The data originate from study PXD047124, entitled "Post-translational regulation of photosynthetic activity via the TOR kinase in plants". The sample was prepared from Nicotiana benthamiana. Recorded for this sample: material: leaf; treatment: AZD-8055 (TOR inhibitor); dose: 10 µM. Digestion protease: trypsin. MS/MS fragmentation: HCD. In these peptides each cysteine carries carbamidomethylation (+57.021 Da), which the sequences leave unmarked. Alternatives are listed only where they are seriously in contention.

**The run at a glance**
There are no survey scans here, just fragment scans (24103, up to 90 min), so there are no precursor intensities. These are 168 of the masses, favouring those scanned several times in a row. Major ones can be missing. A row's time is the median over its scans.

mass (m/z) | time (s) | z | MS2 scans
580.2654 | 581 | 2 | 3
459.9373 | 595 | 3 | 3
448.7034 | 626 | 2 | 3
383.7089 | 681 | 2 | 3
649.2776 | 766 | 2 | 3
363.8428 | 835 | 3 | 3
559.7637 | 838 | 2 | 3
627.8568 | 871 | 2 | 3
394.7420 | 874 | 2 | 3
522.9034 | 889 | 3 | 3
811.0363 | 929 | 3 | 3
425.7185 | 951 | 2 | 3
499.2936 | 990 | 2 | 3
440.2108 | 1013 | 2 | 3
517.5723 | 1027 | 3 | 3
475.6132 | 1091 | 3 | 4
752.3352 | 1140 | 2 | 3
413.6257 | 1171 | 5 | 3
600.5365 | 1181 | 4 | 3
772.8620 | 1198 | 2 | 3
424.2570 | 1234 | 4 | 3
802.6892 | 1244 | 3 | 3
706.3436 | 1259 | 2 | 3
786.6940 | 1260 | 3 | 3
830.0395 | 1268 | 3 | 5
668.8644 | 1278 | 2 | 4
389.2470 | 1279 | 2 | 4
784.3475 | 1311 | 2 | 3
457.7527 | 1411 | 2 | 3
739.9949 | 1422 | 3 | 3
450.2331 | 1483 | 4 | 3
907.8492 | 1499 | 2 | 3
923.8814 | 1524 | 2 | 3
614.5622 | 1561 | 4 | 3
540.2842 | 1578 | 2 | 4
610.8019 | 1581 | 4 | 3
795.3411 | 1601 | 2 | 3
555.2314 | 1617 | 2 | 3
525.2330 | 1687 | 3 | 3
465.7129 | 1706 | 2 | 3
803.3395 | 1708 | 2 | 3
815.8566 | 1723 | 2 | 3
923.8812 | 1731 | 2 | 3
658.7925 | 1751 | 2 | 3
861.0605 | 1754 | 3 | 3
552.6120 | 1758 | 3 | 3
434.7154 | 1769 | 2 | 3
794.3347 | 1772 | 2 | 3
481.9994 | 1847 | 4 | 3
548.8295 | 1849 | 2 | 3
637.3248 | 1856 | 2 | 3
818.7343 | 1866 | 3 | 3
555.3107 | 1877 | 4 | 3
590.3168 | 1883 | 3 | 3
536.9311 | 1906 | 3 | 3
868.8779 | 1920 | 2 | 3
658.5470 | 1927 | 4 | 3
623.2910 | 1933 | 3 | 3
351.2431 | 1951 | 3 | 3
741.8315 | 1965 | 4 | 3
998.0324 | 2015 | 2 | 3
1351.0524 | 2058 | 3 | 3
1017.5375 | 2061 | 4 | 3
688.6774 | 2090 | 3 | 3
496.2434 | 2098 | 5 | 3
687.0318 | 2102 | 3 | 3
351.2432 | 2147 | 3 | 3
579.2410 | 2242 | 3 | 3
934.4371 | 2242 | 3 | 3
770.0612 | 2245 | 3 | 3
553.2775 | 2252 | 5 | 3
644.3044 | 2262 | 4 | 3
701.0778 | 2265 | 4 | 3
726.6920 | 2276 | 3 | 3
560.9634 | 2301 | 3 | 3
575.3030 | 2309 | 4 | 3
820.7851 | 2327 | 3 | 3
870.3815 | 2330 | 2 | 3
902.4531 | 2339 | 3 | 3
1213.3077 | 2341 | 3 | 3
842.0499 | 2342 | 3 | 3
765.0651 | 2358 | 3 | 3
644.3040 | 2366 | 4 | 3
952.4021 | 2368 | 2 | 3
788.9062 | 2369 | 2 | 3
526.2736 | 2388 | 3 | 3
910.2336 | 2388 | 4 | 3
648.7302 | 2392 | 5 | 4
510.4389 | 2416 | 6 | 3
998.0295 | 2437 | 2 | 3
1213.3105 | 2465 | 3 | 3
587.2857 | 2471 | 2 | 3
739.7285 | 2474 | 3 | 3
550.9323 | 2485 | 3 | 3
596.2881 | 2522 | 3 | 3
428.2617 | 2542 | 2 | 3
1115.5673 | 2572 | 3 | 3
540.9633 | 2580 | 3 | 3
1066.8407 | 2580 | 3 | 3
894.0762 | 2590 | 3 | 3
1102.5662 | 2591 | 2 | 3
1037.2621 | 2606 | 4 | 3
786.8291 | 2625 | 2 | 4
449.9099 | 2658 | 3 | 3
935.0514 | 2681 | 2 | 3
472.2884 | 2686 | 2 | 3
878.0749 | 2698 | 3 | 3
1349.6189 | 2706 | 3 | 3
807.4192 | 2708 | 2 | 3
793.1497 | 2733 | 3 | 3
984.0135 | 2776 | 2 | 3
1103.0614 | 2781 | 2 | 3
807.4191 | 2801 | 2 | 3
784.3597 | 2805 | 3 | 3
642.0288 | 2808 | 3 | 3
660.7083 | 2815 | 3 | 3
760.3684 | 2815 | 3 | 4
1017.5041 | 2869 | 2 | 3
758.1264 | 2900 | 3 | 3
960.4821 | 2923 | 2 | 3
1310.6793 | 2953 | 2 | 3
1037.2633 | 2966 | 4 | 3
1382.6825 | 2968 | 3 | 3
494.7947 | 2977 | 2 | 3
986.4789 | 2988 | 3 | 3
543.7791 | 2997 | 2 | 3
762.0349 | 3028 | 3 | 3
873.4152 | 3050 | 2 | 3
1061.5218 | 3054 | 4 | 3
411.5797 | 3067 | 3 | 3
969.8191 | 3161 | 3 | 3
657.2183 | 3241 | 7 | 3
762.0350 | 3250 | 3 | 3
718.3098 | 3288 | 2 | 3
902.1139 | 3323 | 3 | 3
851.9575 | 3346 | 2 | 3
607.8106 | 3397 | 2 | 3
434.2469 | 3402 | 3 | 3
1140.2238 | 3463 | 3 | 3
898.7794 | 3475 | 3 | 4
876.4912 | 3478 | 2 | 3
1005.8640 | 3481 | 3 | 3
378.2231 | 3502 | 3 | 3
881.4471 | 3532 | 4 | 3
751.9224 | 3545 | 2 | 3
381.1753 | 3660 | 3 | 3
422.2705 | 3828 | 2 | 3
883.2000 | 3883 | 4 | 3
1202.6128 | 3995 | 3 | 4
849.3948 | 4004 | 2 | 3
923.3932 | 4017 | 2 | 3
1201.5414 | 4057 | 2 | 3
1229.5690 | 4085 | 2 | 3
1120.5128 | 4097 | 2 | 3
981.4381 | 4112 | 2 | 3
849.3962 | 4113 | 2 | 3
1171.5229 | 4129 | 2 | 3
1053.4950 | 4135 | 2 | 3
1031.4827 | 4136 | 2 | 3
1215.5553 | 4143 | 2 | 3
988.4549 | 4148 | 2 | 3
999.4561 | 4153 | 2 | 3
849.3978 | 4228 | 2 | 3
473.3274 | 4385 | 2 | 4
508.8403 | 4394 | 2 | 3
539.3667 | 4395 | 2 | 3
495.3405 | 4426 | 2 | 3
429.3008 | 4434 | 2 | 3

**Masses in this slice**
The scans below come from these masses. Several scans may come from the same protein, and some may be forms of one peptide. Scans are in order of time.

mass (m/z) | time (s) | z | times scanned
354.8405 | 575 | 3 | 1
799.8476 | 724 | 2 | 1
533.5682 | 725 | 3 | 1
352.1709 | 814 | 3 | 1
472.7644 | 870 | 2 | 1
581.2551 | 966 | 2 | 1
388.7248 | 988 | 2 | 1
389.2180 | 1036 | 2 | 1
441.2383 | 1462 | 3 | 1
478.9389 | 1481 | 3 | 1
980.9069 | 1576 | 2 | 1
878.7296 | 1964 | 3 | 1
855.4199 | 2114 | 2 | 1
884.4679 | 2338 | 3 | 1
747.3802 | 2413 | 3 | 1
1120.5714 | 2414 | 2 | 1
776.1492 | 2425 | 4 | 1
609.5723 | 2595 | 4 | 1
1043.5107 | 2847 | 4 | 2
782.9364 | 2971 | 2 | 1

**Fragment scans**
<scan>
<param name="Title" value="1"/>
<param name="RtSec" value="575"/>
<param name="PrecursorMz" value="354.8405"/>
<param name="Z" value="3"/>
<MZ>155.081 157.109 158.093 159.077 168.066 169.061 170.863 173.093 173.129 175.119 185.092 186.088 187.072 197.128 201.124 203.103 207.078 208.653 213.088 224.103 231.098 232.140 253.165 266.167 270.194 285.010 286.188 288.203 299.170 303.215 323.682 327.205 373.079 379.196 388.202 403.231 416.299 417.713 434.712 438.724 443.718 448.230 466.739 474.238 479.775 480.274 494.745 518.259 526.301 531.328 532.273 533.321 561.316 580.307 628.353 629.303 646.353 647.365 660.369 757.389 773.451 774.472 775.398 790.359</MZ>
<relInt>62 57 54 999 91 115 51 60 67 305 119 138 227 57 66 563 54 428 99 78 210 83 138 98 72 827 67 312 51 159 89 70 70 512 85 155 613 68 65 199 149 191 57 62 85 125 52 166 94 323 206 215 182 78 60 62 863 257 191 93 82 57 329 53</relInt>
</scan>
Proposed peptide: DATEDDLRK 0.99
Source protein: Heterogeneous nuclear ribonucleoprotein R-like isoform X2 (LOC104213308, A0A1U7V7Z0, Nicotiana sylvestris)
Fragment assignments:
m/z 303.215: y2 +RK
m/z 416.299: y3 +L
m/z 208.653: y3++
m/z 531.328: y4 +D
m/z 266.167: y4++
m/z 646.353: y5 +D
m/z 323.682: y5++
m/z 775.398: y6 +E
m/z 388.202: y6++
m/z 438.724: y7++ +T
m/z 474.238: y8++ +A
m/z 187.072: b2 +DA
m/z 286.188: y2-NH3
m/z 757.389: y6-H2O
m/z 379.196: y6-H2O++
m/z 169.061: b2-H2O
m/z 159.077: a2
m/z 155.081: AT-H2O internal
m/z 173.093: AT internal
m/z 203.103: TE-CO internal
m/z 213.088: TE-H2O internal
m/z 231.098: TE internal
m/z 270.194: LR internal

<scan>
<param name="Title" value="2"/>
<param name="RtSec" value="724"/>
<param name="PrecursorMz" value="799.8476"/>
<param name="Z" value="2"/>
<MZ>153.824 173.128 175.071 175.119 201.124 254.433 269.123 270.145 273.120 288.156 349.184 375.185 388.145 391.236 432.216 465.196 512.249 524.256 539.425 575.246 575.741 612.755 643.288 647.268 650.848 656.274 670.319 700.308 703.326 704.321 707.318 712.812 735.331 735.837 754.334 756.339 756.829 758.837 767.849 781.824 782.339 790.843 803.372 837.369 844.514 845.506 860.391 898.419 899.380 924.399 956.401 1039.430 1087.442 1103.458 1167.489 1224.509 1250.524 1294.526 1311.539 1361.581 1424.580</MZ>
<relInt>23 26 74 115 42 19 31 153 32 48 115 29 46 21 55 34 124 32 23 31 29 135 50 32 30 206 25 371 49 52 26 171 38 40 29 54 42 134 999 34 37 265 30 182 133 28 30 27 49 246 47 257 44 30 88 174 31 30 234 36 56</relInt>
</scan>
Proposed peptide: SSLSGQDSHGMYSSR 0.99
Source protein: Heterogeneous nuclear ribonucleoprotein R-like isoform X2 (LOC104213308, A0A1U7V7Z0, Nicotiana sylvestris)
Fragment assignments:
m/z 175.119: y1 +R
m/z 349.184: y3 +SS
m/z 512.249: y4 +Y
m/z 643.288: y5 +M
m/z 700.308: y6 +G
m/z 837.369: y7 +H
m/z 924.399: y8 +S
m/z 1039.430: y9 +D
m/z 1167.489: y10 +Q
m/z 1224.509: y11 +G
m/z 612.755: y11++
m/z 1311.539: y12 +S
m/z 656.274: y12++
m/z 712.812: y13++ +L
m/z 756.339: y14++ +S
m/z 175.071: b2 +SS
m/z 288.156: b3 +L
m/z 375.185: b4 +S
m/z 432.216: b5 +G
m/z 899.380: b9
m/z 956.401: b10 +G
m/z 1087.442: b11 +M
m/z 1250.524: b12 +Y
m/z 1424.580: b14 +SS
m/z 575.246: y10-H2O++
m/z 575.741: y10-NH3++
m/z 1294.526: y12-NH3
m/z 647.268: y12-H2O++
m/z 270.145: b3-H2O
m/z 790.843: p-H2O++
m/z 173.128: SL-CO internal
m/z 201.124: SL internal
m/z 273.120: SGQ internal
m/z 388.145: SGQD internal

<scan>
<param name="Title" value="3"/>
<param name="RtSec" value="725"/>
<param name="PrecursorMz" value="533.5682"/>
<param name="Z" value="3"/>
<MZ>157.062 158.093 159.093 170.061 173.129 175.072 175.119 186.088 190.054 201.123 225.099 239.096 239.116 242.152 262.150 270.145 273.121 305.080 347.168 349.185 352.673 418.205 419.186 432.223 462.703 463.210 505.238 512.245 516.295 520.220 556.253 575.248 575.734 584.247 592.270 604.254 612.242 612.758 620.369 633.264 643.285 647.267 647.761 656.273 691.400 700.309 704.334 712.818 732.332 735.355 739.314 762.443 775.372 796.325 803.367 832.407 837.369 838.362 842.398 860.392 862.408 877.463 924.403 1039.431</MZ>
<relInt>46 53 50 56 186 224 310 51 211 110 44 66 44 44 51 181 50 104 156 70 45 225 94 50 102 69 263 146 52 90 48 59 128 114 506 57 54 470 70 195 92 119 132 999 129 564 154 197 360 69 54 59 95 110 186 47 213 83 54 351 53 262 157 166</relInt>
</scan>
Same neutral mass as scan 2, at another charge and at about the same time. Recurring here: scan 2's y5, y6, y7, y8, y9, y11++, y12++ and y13++.
Proposed peptide: SSLSGQDSHGMYSSR 0.99
Source protein: Heterogeneous nuclear ribonucleoprotein R-like isoform X2 (LOC104213308, A0A1U7V7Z0, Nicotiana sylvestris)
Fragment assignments:
m/z 175.119: y1 +R
m/z 262.150: y2 +S
m/z 349.185: y3 +S
m/z 512.245: y4 +Y
m/z 643.285: y5 +M
m/z 700.309: y6 +G
m/z 837.369: y7 +H
m/z 419.186: y7++
m/z 924.403: y8 +S
m/z 462.703: y8++
m/z 1039.431: y9 +D
m/z 520.220: y9++
m/z 584.247: y10++ +Q
m/z 612.758: y11++ +G
m/z 656.273: y12++ +S
m/z 712.818: y13++ +L
m/z 175.072: b2 +SS
m/z 158.093: y1-NH3
m/z 575.248: y10-H2O++
m/z 575.734: y10-NH3++
m/z 604.254: y11-NH3++
m/z 647.267: y12-H2O++
m/z 647.761: y12-NH3++
m/z 157.062: b2-H2O
m/z 270.145: b3-H2O
m/z 173.129: SL-CO internal
m/z 186.088: GQ internal
m/z 201.123: SL internal
m/z 225.099: SH internal
m/z 273.121: SGQ internal

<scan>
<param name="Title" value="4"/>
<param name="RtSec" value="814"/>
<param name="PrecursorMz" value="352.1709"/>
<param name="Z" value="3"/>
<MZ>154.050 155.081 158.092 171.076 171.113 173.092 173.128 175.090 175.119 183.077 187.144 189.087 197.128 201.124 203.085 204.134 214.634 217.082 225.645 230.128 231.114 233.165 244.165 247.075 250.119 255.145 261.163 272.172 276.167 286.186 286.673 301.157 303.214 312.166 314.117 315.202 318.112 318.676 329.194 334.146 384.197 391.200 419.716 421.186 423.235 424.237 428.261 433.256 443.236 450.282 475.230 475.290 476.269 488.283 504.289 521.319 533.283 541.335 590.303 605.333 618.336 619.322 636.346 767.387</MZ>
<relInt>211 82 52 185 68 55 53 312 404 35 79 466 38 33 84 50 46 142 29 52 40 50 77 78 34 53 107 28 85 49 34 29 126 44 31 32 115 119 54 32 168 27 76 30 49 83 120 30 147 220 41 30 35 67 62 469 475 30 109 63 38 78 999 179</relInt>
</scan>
Proposed peptide: SEAMDAFKR 0.99
Source protein: Heterogeneous nuclear ribonucleoprotein R-like isoform X2 (LOC104213308, A0A1U7V7Z0, Nicotiana sylvestris)
Fragment assignments:
m/z 175.119: y1 +R
m/z 303.214: y2 +K
m/z 450.282: y3 +F
m/z 225.645: y3++
m/z 521.319: y4 +A
m/z 261.163: y4++
m/z 636.346: y5 +D
m/z 318.676: y5++
m/z 767.387: y6 +M
m/z 384.197: y6++
m/z 419.716: y7++ +A
m/z 217.082: b2 +SE
m/z 158.092: y1-NH3
m/z 286.186: y2-NH3
m/z 433.256: y3-NH3
m/z 504.289: y4-NH3
m/z 618.336: y5-H2O
m/z 619.322: y5-NH3
m/z 475.230: y8-H2O++
m/z 189.087: a2
m/z 175.090: AM-CO internal
m/z 203.085: AM internal
m/z 247.075: MD internal
m/z 318.112: AMD internal

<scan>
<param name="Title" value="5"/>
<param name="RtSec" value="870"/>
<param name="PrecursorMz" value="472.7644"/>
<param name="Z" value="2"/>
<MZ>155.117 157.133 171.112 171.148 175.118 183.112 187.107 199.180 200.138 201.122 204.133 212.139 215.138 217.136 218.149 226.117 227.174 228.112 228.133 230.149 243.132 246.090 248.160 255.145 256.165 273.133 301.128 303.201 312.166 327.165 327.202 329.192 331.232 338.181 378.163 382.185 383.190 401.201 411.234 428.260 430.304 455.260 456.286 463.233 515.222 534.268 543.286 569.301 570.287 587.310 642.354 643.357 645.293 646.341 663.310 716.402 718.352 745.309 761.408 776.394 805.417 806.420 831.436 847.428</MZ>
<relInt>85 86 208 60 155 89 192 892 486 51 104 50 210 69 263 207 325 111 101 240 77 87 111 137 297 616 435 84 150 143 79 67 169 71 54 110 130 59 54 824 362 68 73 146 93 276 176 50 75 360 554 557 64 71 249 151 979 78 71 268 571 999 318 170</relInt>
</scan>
Proposed peptide: LLMNPQTK 0.99
Source protein: Heterogeneous nuclear ribonucleoprotein R-like isoform X2 (LOC104213308, A0A1U7V7Z0, Nicotiana sylvestris)
Fragment assignments:
m/z 248.160: y2 +TK
m/z 587.310: y5 +NPQ
m/z 718.352: y6 +M
m/z 831.436: y7 +L
m/z 227.174: b2 +LL
m/z 230.149: y2-H2O
m/z 455.260: y4-H2O
m/z 228.133: y4-H2O++
m/z 570.287: y5-NH3
m/z 199.180: a2
m/z 327.165: PQT internal

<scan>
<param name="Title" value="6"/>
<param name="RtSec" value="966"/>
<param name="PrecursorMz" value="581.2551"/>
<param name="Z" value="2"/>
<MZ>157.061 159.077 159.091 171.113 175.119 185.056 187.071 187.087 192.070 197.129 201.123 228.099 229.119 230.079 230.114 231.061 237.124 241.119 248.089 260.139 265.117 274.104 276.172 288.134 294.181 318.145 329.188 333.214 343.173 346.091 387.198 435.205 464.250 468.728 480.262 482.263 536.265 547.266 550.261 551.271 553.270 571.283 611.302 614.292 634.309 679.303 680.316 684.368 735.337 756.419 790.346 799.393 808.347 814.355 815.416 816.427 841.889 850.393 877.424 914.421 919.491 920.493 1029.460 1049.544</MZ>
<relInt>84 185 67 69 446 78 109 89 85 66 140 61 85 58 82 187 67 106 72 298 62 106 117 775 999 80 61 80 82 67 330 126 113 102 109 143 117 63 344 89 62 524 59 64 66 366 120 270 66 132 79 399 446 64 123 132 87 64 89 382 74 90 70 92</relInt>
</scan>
Proposed peptide: GERLDLDDND 0.99
Source protein: Heterogeneous nuclear ribonucleoprotein R-like isoform X2 (LOC104213308, A0A1U7V7Z0, Nicotiana sylvestris)
Fragment assignments:
m/z 248.089: y2 +ND
m/z 187.071: b2 +GE
m/z 343.173: b3 +R
m/z 571.283: b5 +LD
m/z 684.368: b6 +L
m/z 799.393: b7 +D
m/z 914.421: b8 +D
m/z 230.079: y2-H2O
m/z 231.061: y2-NH3
m/z 346.091: y3-NH3
m/z 553.270: b5-H2O
m/z 159.077: a2

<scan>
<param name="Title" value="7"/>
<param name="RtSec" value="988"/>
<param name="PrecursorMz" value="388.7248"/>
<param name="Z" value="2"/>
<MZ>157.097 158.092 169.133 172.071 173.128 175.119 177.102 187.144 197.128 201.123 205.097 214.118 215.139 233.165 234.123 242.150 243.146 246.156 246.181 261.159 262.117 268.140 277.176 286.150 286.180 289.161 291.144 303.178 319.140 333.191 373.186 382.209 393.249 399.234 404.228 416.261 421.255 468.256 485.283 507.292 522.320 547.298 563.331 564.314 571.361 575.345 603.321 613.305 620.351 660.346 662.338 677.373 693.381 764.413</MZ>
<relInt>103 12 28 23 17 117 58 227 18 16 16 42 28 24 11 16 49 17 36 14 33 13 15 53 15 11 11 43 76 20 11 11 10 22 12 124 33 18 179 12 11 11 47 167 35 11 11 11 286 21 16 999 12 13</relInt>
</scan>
Proposed peptide: VGGFLQR 0.99
Source protein: Elongation factor 1-gamma 2-like isoform X1 (LOC107766924, A0A1S3XN07, Nicotiana tabacum)
Fragment assignments:
m/z 175.119: y1 +R
m/z 303.178: y2 +Q
m/z 416.261: y3 +L
m/z 563.331: y4 +F
m/z 620.351: y5 +G
m/z 677.373: y6 +G
m/z 157.097: b2 +VG
m/z 214.118: b3 +G
m/z 158.092: y1-NH3
m/z 286.150: y2-NH3
m/z 399.234: y3-NH3
m/z 603.321: y5-NH3
m/z 660.346: y6-NH3
m/z 177.102: GF-CO internal
m/z 205.097: GF internal
m/z 233.165: FL-CO internal
m/z 242.150: LQ internal
m/z 261.159: FL internal
m/z 262.117: GGF internal

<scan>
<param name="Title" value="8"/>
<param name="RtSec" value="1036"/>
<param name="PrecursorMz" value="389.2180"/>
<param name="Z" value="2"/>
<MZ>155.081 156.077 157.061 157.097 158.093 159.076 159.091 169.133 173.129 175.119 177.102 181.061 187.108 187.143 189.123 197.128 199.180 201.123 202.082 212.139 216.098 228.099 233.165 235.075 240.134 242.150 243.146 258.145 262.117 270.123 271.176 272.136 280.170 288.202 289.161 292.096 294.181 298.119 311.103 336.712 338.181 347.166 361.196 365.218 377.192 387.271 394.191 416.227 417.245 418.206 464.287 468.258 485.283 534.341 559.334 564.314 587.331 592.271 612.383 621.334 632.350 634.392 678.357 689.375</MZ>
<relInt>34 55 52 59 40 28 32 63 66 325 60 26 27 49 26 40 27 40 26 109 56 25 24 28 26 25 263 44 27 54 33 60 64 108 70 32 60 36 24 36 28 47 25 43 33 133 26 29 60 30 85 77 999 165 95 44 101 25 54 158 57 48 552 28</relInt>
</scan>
Relative to scan 7, this peptide measures about 0.99 Da heavier. Recurring here: scan 7's b2 and y1. Shifted by that mass: scan 7's y3 to 417.245, y4 to 564.314, y5 to 621.334, y6 to 678.357.
Proposed peptide: VGGFLQ[Deamidated]R 0.95
Source protein: Elongation factor 1-gamma 2-like isoform X1 (LOC107766924, A0A1S3XN07, Nicotiana tabacum)
Fragment assignments:
m/z 175.119: y1 +R
m/z 417.245: y3 +LQ[Deamidated]
m/z 564.314: y4 +F
m/z 621.334: y5 +G
m/z 678.357: y6 +G
m/z 157.097: b2 +VG
m/z 158.093: y1-NH3
m/z 262.117: GGF internal

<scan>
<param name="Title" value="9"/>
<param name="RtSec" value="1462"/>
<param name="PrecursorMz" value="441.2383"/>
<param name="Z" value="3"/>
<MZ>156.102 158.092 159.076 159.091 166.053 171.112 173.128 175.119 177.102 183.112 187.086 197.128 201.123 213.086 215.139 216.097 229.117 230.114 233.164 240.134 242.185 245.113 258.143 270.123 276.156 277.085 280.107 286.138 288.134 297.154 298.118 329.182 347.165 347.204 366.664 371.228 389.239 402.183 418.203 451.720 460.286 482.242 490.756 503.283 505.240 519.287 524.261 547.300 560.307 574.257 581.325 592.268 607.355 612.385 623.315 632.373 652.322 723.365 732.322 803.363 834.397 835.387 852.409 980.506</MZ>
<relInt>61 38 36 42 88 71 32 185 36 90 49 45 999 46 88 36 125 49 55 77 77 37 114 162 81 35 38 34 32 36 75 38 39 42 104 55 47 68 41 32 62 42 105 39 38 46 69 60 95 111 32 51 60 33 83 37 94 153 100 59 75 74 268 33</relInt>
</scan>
Proposed peptide: DLLKEYGNIEK 0.99
Source protein: Heterogeneous nuclear ribonucleoprotein R-like isoform X2 (LOC104213308, A0A1U7V7Z0, Nicotiana sylvestris)
Fragment assignments:
m/z 276.156: y2 +EK
m/z 389.239: y3 +I
m/z 503.283: y4 +N
m/z 560.307: y5 +G
m/z 723.365: y6 +Y
m/z 852.409: y7 +E
m/z 980.506: y8 +K
m/z 490.756: y8++
m/z 547.300: y9++ +L
m/z 229.117: b2 +DL
m/z 258.143: y2-H2O
m/z 371.228: y3-H2O
m/z 834.397: y7-H2O
m/z 835.387: y7-NH3
m/z 482.242: y8-NH3++
m/z 581.325: b5-H2O
m/z 201.123: a2
m/z 242.185: LK internal

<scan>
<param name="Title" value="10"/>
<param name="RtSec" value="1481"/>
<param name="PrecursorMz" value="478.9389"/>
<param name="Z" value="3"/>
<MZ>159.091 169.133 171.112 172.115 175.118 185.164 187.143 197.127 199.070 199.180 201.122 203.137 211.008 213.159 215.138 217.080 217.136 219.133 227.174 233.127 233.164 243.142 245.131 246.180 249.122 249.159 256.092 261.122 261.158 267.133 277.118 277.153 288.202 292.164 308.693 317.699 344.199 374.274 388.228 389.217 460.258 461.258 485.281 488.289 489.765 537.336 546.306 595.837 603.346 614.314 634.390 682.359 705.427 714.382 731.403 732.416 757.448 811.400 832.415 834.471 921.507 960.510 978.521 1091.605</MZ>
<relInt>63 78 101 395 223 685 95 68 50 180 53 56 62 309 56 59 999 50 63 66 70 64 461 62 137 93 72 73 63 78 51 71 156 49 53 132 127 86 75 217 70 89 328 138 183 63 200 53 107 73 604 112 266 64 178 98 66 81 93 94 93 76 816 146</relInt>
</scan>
Proposed peptide: MLVIGSEAPYKVK 0.99
Source protein: Elongation factor 1-gamma 2-like isoform X1 (LOC107766924, A0A1S3XN07, Nicotiana tabacum)
Fragment assignments:
m/z 246.180: y2 +VK
m/z 374.274: y3 +K
m/z 537.336: y4 +Y
m/z 634.390: y5 +P
m/z 317.699: y5++
m/z 705.427: y6 +A
m/z 834.471: y7 +E
m/z 921.507: y8 +S
m/z 461.258: y8++
m/z 978.521: y9 +G
m/z 489.765: y9++
m/z 1091.605: y10 +I
m/z 546.306: y10++
m/z 595.837: y11++ +V
m/z 245.131: b2 +ML
m/z 344.199: b3 +V
m/z 960.510: y9-H2O
m/z 217.136: a2
m/z 171.112: IG internal
m/z 185.164: LV-CO internal
m/z 199.070: SE-H2O internal
m/z 213.159: LV internal
m/z 217.080: SE internal
m/z 233.127: PY-CO internal
m/z 261.122: PY internal
m/z 292.164: YK internal
m/z 389.217: PYK internal

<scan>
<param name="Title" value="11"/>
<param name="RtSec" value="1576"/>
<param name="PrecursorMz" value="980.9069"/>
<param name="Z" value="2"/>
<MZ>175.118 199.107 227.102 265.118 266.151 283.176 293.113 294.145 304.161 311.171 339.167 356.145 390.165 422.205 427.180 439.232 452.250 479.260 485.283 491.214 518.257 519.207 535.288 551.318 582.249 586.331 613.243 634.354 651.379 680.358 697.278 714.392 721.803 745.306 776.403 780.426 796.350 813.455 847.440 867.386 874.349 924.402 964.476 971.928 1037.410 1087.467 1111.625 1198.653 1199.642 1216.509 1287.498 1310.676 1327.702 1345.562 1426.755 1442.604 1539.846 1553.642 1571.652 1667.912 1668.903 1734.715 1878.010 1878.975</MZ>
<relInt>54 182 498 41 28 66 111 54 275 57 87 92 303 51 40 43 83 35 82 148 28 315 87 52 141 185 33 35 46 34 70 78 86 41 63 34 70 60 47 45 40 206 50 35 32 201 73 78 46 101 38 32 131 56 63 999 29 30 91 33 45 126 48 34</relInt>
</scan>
Proposed peptide: PEYEPEEYGAVDYDER 0.99
Source protein: Heterogeneous nuclear ribonucleoprotein R-like isoform X2 (LOC104213308, A0A1U7V7Z0, Nicotiana sylvestris)
Fragment assignments:
m/z 175.118: y1 +R
m/z 304.161: y2 +E
m/z 582.249: y4 +YD
m/z 697.278: y5 +D
m/z 796.350: y6 +V
m/z 867.386: y7 +A
m/z 924.402: y8 +G
m/z 1087.467: y9 +Y
m/z 1216.509: y10 +E
m/z 1345.562: y11 +E
m/z 1442.604: y12 +P
m/z 721.803: y12++
m/z 1571.652: y13 +E
m/z 1734.715: y14 +Y
m/z 227.102: b2 +PE
m/z 390.165: b3 +Y
m/z 519.207: b4 +E
m/z 745.306: b6 +PE
m/z 874.349: b7 +E
m/z 1037.410: b8 +Y
m/z 1553.642: y13-H2O
m/z 199.107: a2
m/z 491.214: a4
m/z 265.118: EY-CO internal
m/z 293.113: EY internal
m/z 356.145: EPE internal

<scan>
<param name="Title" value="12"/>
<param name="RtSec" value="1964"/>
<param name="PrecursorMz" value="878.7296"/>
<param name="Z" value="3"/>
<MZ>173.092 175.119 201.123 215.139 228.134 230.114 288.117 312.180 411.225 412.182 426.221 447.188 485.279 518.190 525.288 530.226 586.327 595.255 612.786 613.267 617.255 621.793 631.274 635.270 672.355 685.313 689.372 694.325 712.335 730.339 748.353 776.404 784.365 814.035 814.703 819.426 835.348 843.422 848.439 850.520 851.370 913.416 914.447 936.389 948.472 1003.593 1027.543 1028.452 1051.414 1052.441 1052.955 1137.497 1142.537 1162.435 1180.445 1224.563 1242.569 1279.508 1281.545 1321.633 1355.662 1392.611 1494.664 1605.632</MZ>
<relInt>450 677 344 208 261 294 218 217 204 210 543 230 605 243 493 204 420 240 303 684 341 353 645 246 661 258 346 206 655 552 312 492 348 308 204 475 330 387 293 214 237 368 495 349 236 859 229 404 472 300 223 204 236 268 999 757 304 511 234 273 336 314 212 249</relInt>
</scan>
Proposed peptide: HYGVNNVEDLTLVEDTNNEGMN[Deamidated]R 0.55; or HYGVNNVEDLTLVEDTNN[Deamidated]EGMNR 0.25; or HYGVNNVEDLTLVEDTN[Deamidated]NEGMNR 0.15
Localization is not certain.
Source protein: Heterogeneous nuclear ribonucleoprotein R-like isoform X2 (LOC104213308, A0A1U7V7Z0, Nicotiana sylvestris)
Fragment assignments for the first candidate:
m/z 175.119: y1 +R
m/z 835.348: y7
m/z 936.389: y8 +T
m/z 1051.414: y9 +D
m/z 1180.445: y10 +E
m/z 1279.508: y11 +V
m/z 1392.611: y12 +L
m/z 685.313: b6
m/z 784.365: b7 +V
m/z 913.416: b8 +E
m/z 1028.452: b9 +D
m/z 1242.569: b11 +LT
m/z 621.793: b11++
m/z 1355.662: b12 +L
m/z 1162.435: y10-H2O
m/z 1224.563: b11-H2O
m/z 612.786: b11-H2O++
m/z 613.267: b11-NH3++

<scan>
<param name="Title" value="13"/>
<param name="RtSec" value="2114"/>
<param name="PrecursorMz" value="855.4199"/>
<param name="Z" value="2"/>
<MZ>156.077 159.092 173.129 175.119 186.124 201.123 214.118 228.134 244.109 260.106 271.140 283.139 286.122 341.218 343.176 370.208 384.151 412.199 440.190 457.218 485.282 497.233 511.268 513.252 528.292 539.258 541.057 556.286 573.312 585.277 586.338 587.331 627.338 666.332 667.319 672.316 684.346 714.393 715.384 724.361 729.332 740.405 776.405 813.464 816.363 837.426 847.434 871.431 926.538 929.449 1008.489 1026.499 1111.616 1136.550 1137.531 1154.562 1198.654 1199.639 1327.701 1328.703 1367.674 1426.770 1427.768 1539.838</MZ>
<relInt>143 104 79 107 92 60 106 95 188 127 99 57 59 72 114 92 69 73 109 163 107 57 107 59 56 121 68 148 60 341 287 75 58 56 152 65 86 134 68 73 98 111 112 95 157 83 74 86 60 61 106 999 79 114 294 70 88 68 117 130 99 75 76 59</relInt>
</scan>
Proposed peptide: WGVNVQPLSGSPANFH 0.99
Source protein: Serine hydroxymethyltransferase (LOC104246713, A0A1U7YG19, Nicotiana sylvestris)
Fragment assignments:
m/z 156.077: y1 +H
m/z 585.277: y5
m/z 672.316: y6 +S
m/z 729.332: y7 +G
m/z 816.363: y8 +S
m/z 929.449: y9 +L
m/z 1026.499: y10 +P
m/z 1154.562: y11 +Q
m/z 1367.674: y13 +NV
m/z 244.109: b2 +WG
m/z 343.176: b3 +V
m/z 457.218: b4 +N
m/z 556.286: b5 +V
m/z 684.346: b6 +Q
m/z 1008.489: y10-H2O
m/z 1136.550: y11-H2O
m/z 1137.531: y11-NH3
m/z 440.190: b4-NH3
m/z 539.258: b5-NH3
m/z 666.332: b6-H2O
m/z 667.319: b6-NH3
m/z 528.292: a5
m/z 173.129: LS-CO internal
m/z 186.124: VN-CO internal
m/z 201.123: LS internal
m/z 214.118: VN internal
m/z 228.134: VQ internal
m/z 271.140: GVN internal
m/z 283.139: PAN internal
m/z 370.208: GVNV internal
m/z 159.092: Imm-W

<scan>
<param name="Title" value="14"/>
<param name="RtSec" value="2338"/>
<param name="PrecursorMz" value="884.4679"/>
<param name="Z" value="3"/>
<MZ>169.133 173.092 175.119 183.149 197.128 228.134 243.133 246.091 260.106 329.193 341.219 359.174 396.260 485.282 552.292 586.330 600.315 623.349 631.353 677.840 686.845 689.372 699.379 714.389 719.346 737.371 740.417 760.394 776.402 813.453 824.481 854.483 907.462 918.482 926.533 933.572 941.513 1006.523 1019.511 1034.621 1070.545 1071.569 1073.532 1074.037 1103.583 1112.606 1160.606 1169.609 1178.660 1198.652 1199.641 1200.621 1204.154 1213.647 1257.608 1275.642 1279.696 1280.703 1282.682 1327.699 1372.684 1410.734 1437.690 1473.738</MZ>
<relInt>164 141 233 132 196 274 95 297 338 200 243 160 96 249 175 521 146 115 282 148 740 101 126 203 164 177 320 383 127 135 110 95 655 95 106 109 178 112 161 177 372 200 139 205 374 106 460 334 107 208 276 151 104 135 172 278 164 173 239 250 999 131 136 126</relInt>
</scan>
Proposed peptide: MNPIGKVPVLETPDGPVFESNAIAR 0.99
Source protein: Elongation factor 1-gamma 2-like isoform X1 (LOC107766924, A0A1S3XN07, Nicotiana tabacum)
Fragment assignments:
m/z 175.119: y1 +R
m/z 631.353: y6
m/z 760.394: y7 +E
m/z 907.462: y8 +F
m/z 1006.523: y9 +V
m/z 1103.583: y10 +P
m/z 552.292: y10++
m/z 1160.606: y11 +G
m/z 1275.642: y12 +D
m/z 1372.684: y13 +P
m/z 686.845: y13++
m/z 1473.738: y14 +T
m/z 737.371: y14++
m/z 246.091: b2 +MN
m/z 740.417: b7
m/z 1178.660: b11
m/z 677.840: y13-H2O++
m/z 169.133: VP-CO internal
m/z 197.128: VP internal
m/z 243.133: LE internal
m/z 396.260: PIGK internal

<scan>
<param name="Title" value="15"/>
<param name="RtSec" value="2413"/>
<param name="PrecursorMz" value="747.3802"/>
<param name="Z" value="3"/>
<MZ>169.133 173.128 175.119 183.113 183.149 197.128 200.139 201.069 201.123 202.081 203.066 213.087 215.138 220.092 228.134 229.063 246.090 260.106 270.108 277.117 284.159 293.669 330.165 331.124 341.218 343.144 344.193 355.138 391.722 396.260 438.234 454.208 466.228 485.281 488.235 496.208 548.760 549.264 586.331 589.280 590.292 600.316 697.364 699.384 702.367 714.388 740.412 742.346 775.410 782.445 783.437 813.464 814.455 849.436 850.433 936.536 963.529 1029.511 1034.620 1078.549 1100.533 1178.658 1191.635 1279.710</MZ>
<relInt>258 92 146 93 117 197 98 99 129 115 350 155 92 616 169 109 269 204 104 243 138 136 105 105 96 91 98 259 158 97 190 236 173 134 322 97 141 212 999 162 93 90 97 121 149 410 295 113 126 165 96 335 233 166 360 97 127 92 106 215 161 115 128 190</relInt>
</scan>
Against scan 14, this peptide measures about 411.26 Da lighter. The peaks in common include scan 14's b2, b7 and b11. Shifted by that mass: scan 14's y6 to 220.092 (y2 here), y8 to 496.208 (y4 here).
Proposed peptide: MNPIGKVPVLETPDGPVFESN 0.90
Source protein: Elongation factor 1-gamma 2-like isoform X1 (LOC107766924, A0A1S3XN07, Nicotiana tabacum)
Fragment assignments:
m/z 220.092: y2 +SN
m/z 496.208: y4 +FE
m/z 246.090: b2 +MN
m/z 343.144: b3 +P
m/z 740.412: b7
m/z 936.536: b9 +PV
m/z 1178.658: b11 +LE
m/z 1279.710: b12 +T
m/z 202.081: y2-H2O
m/z 203.066: y2-NH3
m/z 331.124: y3-H2O
m/z 229.063: b2-NH3
m/z 270.108: PDG internal
m/z 396.260: PIGK internal
m/z 466.228: PDGPV internal

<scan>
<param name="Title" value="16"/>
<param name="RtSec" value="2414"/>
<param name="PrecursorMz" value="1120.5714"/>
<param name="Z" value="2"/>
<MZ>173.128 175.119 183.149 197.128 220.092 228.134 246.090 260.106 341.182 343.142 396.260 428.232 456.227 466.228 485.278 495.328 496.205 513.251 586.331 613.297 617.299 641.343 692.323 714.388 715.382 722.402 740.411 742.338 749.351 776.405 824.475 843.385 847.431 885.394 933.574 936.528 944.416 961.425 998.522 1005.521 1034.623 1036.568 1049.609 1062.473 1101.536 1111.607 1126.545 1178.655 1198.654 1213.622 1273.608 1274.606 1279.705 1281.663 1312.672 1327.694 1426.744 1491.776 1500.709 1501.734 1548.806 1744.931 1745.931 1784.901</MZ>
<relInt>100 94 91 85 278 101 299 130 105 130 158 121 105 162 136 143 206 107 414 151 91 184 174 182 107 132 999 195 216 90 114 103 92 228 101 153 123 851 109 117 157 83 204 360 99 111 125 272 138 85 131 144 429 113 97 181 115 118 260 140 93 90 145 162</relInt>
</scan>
The same neutral mass as scan 15, at another charge and at about the same time. Shared peaks include scan 15's b2, b3, b7, b9, b11, b12, y2 and y4.
Proposed peptide: MNPIGKVPVLETPDGPVFESN 0.99
Source protein: Elongation factor 1-gamma 2-like isoform X1 (LOC107766924, A0A1S3XN07, Nicotiana tabacum)
Fragment assignments:
m/z 220.092: y2 +SN
m/z 496.205: y4 +FE
m/z 692.323: y6 +PV
m/z 749.351: y7 +G
m/z 961.425: y9 +PD
m/z 1062.473: y10 +T
m/z 1500.709: y14
m/z 1784.901: y17 +GKV
m/z 246.090: b2 +MN
m/z 343.142: b3 +P
m/z 456.227: b4 +I
m/z 513.251: b5 +G
m/z 641.343: b6 +K
m/z 740.411: b7 +V
m/z 936.528: b9 +PV
m/z 1049.609: b10 +L
m/z 1178.655: b11 +E
m/z 1279.705: b12 +T
m/z 1491.776: b14 +PD
m/z 1548.806: b15 +G
m/z 1744.931: b17 +PV
m/z 722.402: b7-H2O
m/z 428.232: a4
m/z 197.128: VP internal
m/z 396.260: PIGK internal
m/z 466.228: PDGPV internal
m/z 495.328: PIGKV internal
m/z 613.297: PDGPVF internal
m/z 1745.931: b17 M+1

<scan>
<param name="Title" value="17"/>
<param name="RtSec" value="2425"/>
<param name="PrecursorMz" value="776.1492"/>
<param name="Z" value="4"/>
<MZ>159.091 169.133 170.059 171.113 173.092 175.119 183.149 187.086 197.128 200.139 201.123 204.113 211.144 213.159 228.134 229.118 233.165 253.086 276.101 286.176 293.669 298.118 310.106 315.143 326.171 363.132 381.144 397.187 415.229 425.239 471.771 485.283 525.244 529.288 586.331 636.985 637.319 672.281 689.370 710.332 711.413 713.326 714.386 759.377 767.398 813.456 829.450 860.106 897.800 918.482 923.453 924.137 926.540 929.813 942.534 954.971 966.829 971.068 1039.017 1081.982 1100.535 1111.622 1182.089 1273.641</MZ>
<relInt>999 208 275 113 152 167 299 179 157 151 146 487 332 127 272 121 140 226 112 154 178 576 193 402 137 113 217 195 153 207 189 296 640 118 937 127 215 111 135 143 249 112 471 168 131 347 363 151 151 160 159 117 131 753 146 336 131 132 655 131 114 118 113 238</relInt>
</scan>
Proposed peptide: WQPLVDTGKPAPYDFLTDDLPGRETAAK 0.90
Source protein: isoamylase (LOC104221820, A0A1U7WAJ9, Nicotiana sylvestris)
Fragment assignments:
m/z 829.450: y8
m/z 415.229: y8++
m/z 942.534: y9 +L
m/z 471.771: y9++
m/z 529.288: y10++ +D
m/z 1273.641: y12 +TD
m/z 637.319: y12++
m/z 767.398: y14++ +FL
m/z 954.971: y17++ +PYD
m/z 636.985: y17+++
m/z 1039.017: y19++ +PA
m/z 1182.089: y22++ +TGK
m/z 929.813: y26+++
m/z 315.143: b2 +WQ
m/z 200.139: y2-H2O
m/z 201.123: y2-NH3
m/z 714.386: y7-H2O
m/z 298.118: b2-NH3
m/z 326.171: DLP internal
m/z 425.239: PLVD internal
m/z 159.091: Imm-W

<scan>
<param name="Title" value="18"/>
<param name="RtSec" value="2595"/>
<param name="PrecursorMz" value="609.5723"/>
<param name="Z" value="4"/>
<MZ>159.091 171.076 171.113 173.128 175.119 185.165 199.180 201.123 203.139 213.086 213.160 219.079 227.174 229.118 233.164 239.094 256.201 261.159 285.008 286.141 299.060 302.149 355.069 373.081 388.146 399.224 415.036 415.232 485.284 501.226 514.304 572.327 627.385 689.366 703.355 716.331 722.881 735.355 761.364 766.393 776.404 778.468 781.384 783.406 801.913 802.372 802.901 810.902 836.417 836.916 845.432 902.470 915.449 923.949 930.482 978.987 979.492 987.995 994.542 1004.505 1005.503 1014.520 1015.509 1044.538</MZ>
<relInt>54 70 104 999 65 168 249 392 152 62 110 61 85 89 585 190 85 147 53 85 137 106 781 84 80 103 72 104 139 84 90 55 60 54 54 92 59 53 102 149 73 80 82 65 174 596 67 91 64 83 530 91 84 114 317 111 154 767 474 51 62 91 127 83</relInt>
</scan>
Proposed peptide: TVFIDGLSASWDEDRVRDLLK 0.90
Source protein: Heterogeneous nuclear ribonucleoprotein R-like isoform X2 (LOC104213308, A0A1U7V7Z0, Nicotiana sylvestris)
Fragment assignments:
m/z 572.327: y9++
m/z 722.881: y11++ +WD
m/z 766.393: y12++ +S
m/z 801.913: y13++ +A
m/z 845.432: y14++ +S
m/z 930.482: y16++ +GL
m/z 987.995: y17++ +D
m/z 1044.538: y18++ +I
m/z 201.123: b2 +TV
m/z 627.385: y5-NH3
m/z 836.417: y14-H2O++
m/z 836.916: y14-NH3++
m/z 978.987: y17-H2O++
m/z 173.128: a2
m/z 286.141: IDG internal
m/z 399.224: IDGL internal
m/z 159.091: Imm-W
m/z 979.492: y17-H2O++ M+1

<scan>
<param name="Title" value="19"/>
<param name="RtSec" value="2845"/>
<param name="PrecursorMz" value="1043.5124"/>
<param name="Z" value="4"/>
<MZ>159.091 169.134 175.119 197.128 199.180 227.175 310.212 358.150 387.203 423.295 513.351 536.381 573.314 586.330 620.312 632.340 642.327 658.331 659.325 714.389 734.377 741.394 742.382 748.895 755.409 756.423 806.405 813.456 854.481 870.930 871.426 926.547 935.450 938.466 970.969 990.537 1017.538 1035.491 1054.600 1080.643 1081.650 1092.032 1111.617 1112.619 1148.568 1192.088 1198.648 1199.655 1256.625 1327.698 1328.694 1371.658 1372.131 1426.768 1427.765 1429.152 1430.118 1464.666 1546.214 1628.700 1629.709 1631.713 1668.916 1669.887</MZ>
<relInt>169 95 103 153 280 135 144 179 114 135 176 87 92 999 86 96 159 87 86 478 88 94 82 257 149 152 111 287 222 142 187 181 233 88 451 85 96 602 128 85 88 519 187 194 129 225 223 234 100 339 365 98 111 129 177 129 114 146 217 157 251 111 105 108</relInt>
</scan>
Proposed peptide: LIPVLLSNMVYADDDESLLEAEEDGSLPDRDQDIKPR 0.99
Source protein: Transportin-1 (LOC104239811, A0A1U7XLA3, Nicotiana sylvestris)
Fragment assignments:
m/z 175.119: y1 +R
m/z 513.351: y4 +IKP
m/z 748.895: y13++
m/z 806.405: y14++ +D
m/z 870.930: y15++ +E
m/z 935.450: y16++ +E
m/z 970.969: y17++ +A
m/z 1035.491: y18++ +E
m/z 1092.032: y19++ +L
m/z 1148.568: y20++ +L
m/z 1192.088: y21++ +S
m/z 1256.625: y22++ +E
m/z 1429.152: y25++ +DDD
m/z 1464.666: y26++ +A
m/z 1546.214: y27++ +Y
m/z 227.175: b2 +LI
m/z 423.295: b4 +PV
m/z 536.381: b5 +L
m/z 1080.643: b10
m/z 199.180: a2
m/z 310.212: IPV internal
m/z 871.426: y15++ M+1
m/z 1081.650: b10 M+1

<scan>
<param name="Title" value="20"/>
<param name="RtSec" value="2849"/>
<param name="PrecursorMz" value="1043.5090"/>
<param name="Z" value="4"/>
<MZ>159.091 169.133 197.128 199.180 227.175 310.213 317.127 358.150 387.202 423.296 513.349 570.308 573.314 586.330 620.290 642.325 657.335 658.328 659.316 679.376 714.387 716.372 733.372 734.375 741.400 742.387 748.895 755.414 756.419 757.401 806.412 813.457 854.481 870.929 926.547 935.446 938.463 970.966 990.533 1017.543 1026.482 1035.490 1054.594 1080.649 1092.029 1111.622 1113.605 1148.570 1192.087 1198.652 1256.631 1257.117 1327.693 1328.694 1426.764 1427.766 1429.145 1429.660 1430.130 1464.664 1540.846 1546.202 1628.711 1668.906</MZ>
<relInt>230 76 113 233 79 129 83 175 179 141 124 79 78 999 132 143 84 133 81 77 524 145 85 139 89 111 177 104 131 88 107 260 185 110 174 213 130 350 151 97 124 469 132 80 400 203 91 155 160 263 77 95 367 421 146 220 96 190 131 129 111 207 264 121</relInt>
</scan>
Same precursor as scan 19 and at about the same time. Recurring here: scan 19's y17++, y18++, y19++, y20++, y21++, y25++, y26++ and y27++.
Proposed peptide: LIPVLLSNMVYADDDESLLEAEEDGSLPDRDQDIKPR 0.90
Source protein: Transportin-1 (LOC104239811, A0A1U7XLA3, Nicotiana sylvestris)
Fragment assignments:
m/z 513.349: y4
m/z 748.895: y13++
m/z 806.412: y14++ +D
m/z 870.929: y15++ +E
m/z 935.446: y16++ +E
m/z 970.966: y17++ +A
m/z 1035.490: y18++ +E
m/z 1092.029: y19++ +L
m/z 1148.570: y20++ +L
m/z 1192.087: y21++ +S
m/z 1429.145: y25++
m/z 1464.664: y26++ +A
m/z 1546.202: y27++ +Y
m/z 227.175: b2 +LI
m/z 423.296: b4 +PV
m/z 1080.649: b10
m/z 1026.482: y18-H2O++
m/z 199.180: a2
m/z 310.213: IPV internal

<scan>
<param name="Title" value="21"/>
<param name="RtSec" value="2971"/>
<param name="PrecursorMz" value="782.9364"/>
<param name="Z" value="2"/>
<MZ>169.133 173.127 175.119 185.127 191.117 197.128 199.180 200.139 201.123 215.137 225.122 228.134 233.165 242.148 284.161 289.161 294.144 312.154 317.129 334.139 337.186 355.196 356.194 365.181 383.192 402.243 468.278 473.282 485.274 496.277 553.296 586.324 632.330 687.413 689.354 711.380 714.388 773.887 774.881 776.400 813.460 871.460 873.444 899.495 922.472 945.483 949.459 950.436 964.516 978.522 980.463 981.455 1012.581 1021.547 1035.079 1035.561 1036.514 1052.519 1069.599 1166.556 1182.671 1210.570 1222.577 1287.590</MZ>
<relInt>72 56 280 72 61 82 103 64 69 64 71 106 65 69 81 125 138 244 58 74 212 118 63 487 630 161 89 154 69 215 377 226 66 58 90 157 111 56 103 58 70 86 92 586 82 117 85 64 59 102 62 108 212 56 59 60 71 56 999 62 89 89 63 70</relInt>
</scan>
Proposed peptide: [Gln->pyro-Glu]-QLSALGLDPTLAINR 0.99
Source protein: Nucleolar GTP-binding protein 1 (LOC104248255, A0A1U7YU96, Nicotiana sylvestris)
Fragment assignments:
m/z 175.119: y1 +R
m/z 289.161: y2 +N
m/z 402.243: y3 +I
m/z 473.282: y4 +A
m/z 687.413: y6 +TL
m/z 899.495: y8 +DP
m/z 1012.581: y9 +L
m/z 1069.599: y10 +G
m/z 1182.671: y11 +L
m/z 225.122: b2 +[Gln->pyro-Glu]-QL
m/z 312.154: b3 +S
m/z 383.192: b4 +A
m/z 496.277: b5 +L
m/z 553.296: b6 +G
m/z 294.144: b3-H2O
m/z 365.181: b4-H2O
m/z 197.128: a2
m/z 284.161: a3
m/z 355.196: a4
m/z 468.278: a5
m/z 173.127: LS-CO internal
m/z 185.127: AL internal
m/z 200.139: IN-CO internal
m/z 201.123: LS internal
m/z 215.137: TL internal
m/z 228.134: IN internal
m/z 242.148: ALG internal

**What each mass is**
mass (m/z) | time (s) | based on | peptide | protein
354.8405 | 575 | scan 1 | DATEDDLRK | Heterogeneous nuclear ribonucleoprotein R-like isoform X2 (A0A1U7V7Z0)
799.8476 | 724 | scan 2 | SSLSGQDSHGMYSSR | Heterogeneous nuclear ribonucleoprotein R-like isoform X2 (A0A1U7V7Z0)
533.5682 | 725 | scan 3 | SSLSGQDSHGMYSSR | Heterogeneous nuclear ribonucleoprotein R-like isoform X2 (A0A1U7V7Z0)
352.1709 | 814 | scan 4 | SEAMDAFKR | Heterogeneous nuclear ribonucleoprotein R-like isoform X2 (A0A1U7V7Z0)
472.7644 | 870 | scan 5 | LLMNPQTK | Heterogeneous nuclear ribonucleoprotein R-like isoform X2 (A0A1U7V7Z0)
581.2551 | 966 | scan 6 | GERLDLDDND | Heterogeneous nuclear ribonucleoprotein R-like isoform X2 (A0A1U7V7Z0)
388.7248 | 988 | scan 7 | VGGFLQR | Elongation factor 1-gamma 2-like isoform X1 (A0A1S3XN07)
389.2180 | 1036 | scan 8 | VGGFLQ[Deamidated]R | Elongation factor 1-gamma 2-like isoform X1 (A0A1S3XN07)
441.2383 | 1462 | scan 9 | DLLKEYGNIEK | Heterogeneous nuclear ribonucleoprotein R-like isoform X2 (A0A1U7V7Z0)
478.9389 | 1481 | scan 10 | MLVIGSEAPYKVK | Elongation factor 1-gamma 2-like isoform X1 (A0A1S3XN07)
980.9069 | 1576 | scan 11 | PEYEPEEYGAVDYDER | Heterogeneous nuclear ribonucleoprotein R-like isoform X2 (A0A1U7V7Z0)
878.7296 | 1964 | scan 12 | HYGVNNVEDLTLVEDTNNEGMN[Deamidated]R (site uncertain) | Heterogeneous nuclear ribonucleoprotein R-like isoform X2 (A0A1U7V7Z0)
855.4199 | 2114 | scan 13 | WGVNVQPLSGSPANFH | Serine hydroxymethyltransferase (A0A1U7YG19)
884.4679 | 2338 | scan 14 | MNPIGKVPVLETPDGPVFESNAIAR | Elongation factor 1-gamma 2-like isoform X1 (A0A1S3XN07)
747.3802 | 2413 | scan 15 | MNPIGKVPVLETPDGPVFESN | Elongation factor 1-gamma 2-like isoform X1 (A0A1S3XN07)
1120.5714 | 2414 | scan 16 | MNPIGKVPVLETPDGPVFESN | Elongation factor 1-gamma 2-like isoform X1 (A0A1S3XN07)
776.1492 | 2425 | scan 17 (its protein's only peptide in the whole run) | WQPLVDTGKPAPYDFLTDDLPGRETAAK | isoamylase (A0A1U7WAJ9) (rests on one peptide)
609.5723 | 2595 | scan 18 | TVFIDGLSASWDEDRVRDLLK | Heterogeneous nuclear ribonucleoprotein R-like isoform X2 (A0A1U7V7Z0)
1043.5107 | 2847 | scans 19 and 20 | LIPVLLSNMVYADDDESLLEAEEDGSLPDRDQDIKPR | Transportin-1 (A0A1U7XLA3)
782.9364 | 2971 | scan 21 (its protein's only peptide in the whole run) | [Gln->pyro-Glu]-QLSALGLDPTLAINR | Nucleolar GTP-binding protein 1 (A0A1U7YU96) (rests on one peptide)

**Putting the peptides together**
- Scans 1, 2, 3, 4, 5, 6, 9, 11, 12 and 18: 9 peptides of Heterogeneous nuclear ribonucleoprotein R-like isoform X2 (LOC104213308, A0A1U7V7Z0, Nicotiana sylvestris). These scans cover residues 101-126, 219-227, 240-247, 311-333, 344-352, 387-414 and 719-733 of its 795 residues.
- Scans 7, 8, 10, 14, 15 and 16: 4 peptides of Elongation factor 1-gamma 2-like isoform X1 (LOC107766924, A0A1S3XN07, Nicotiana tabacum). These scans cover residues 48-72, 325-331 and 343-355 of its 417 residues.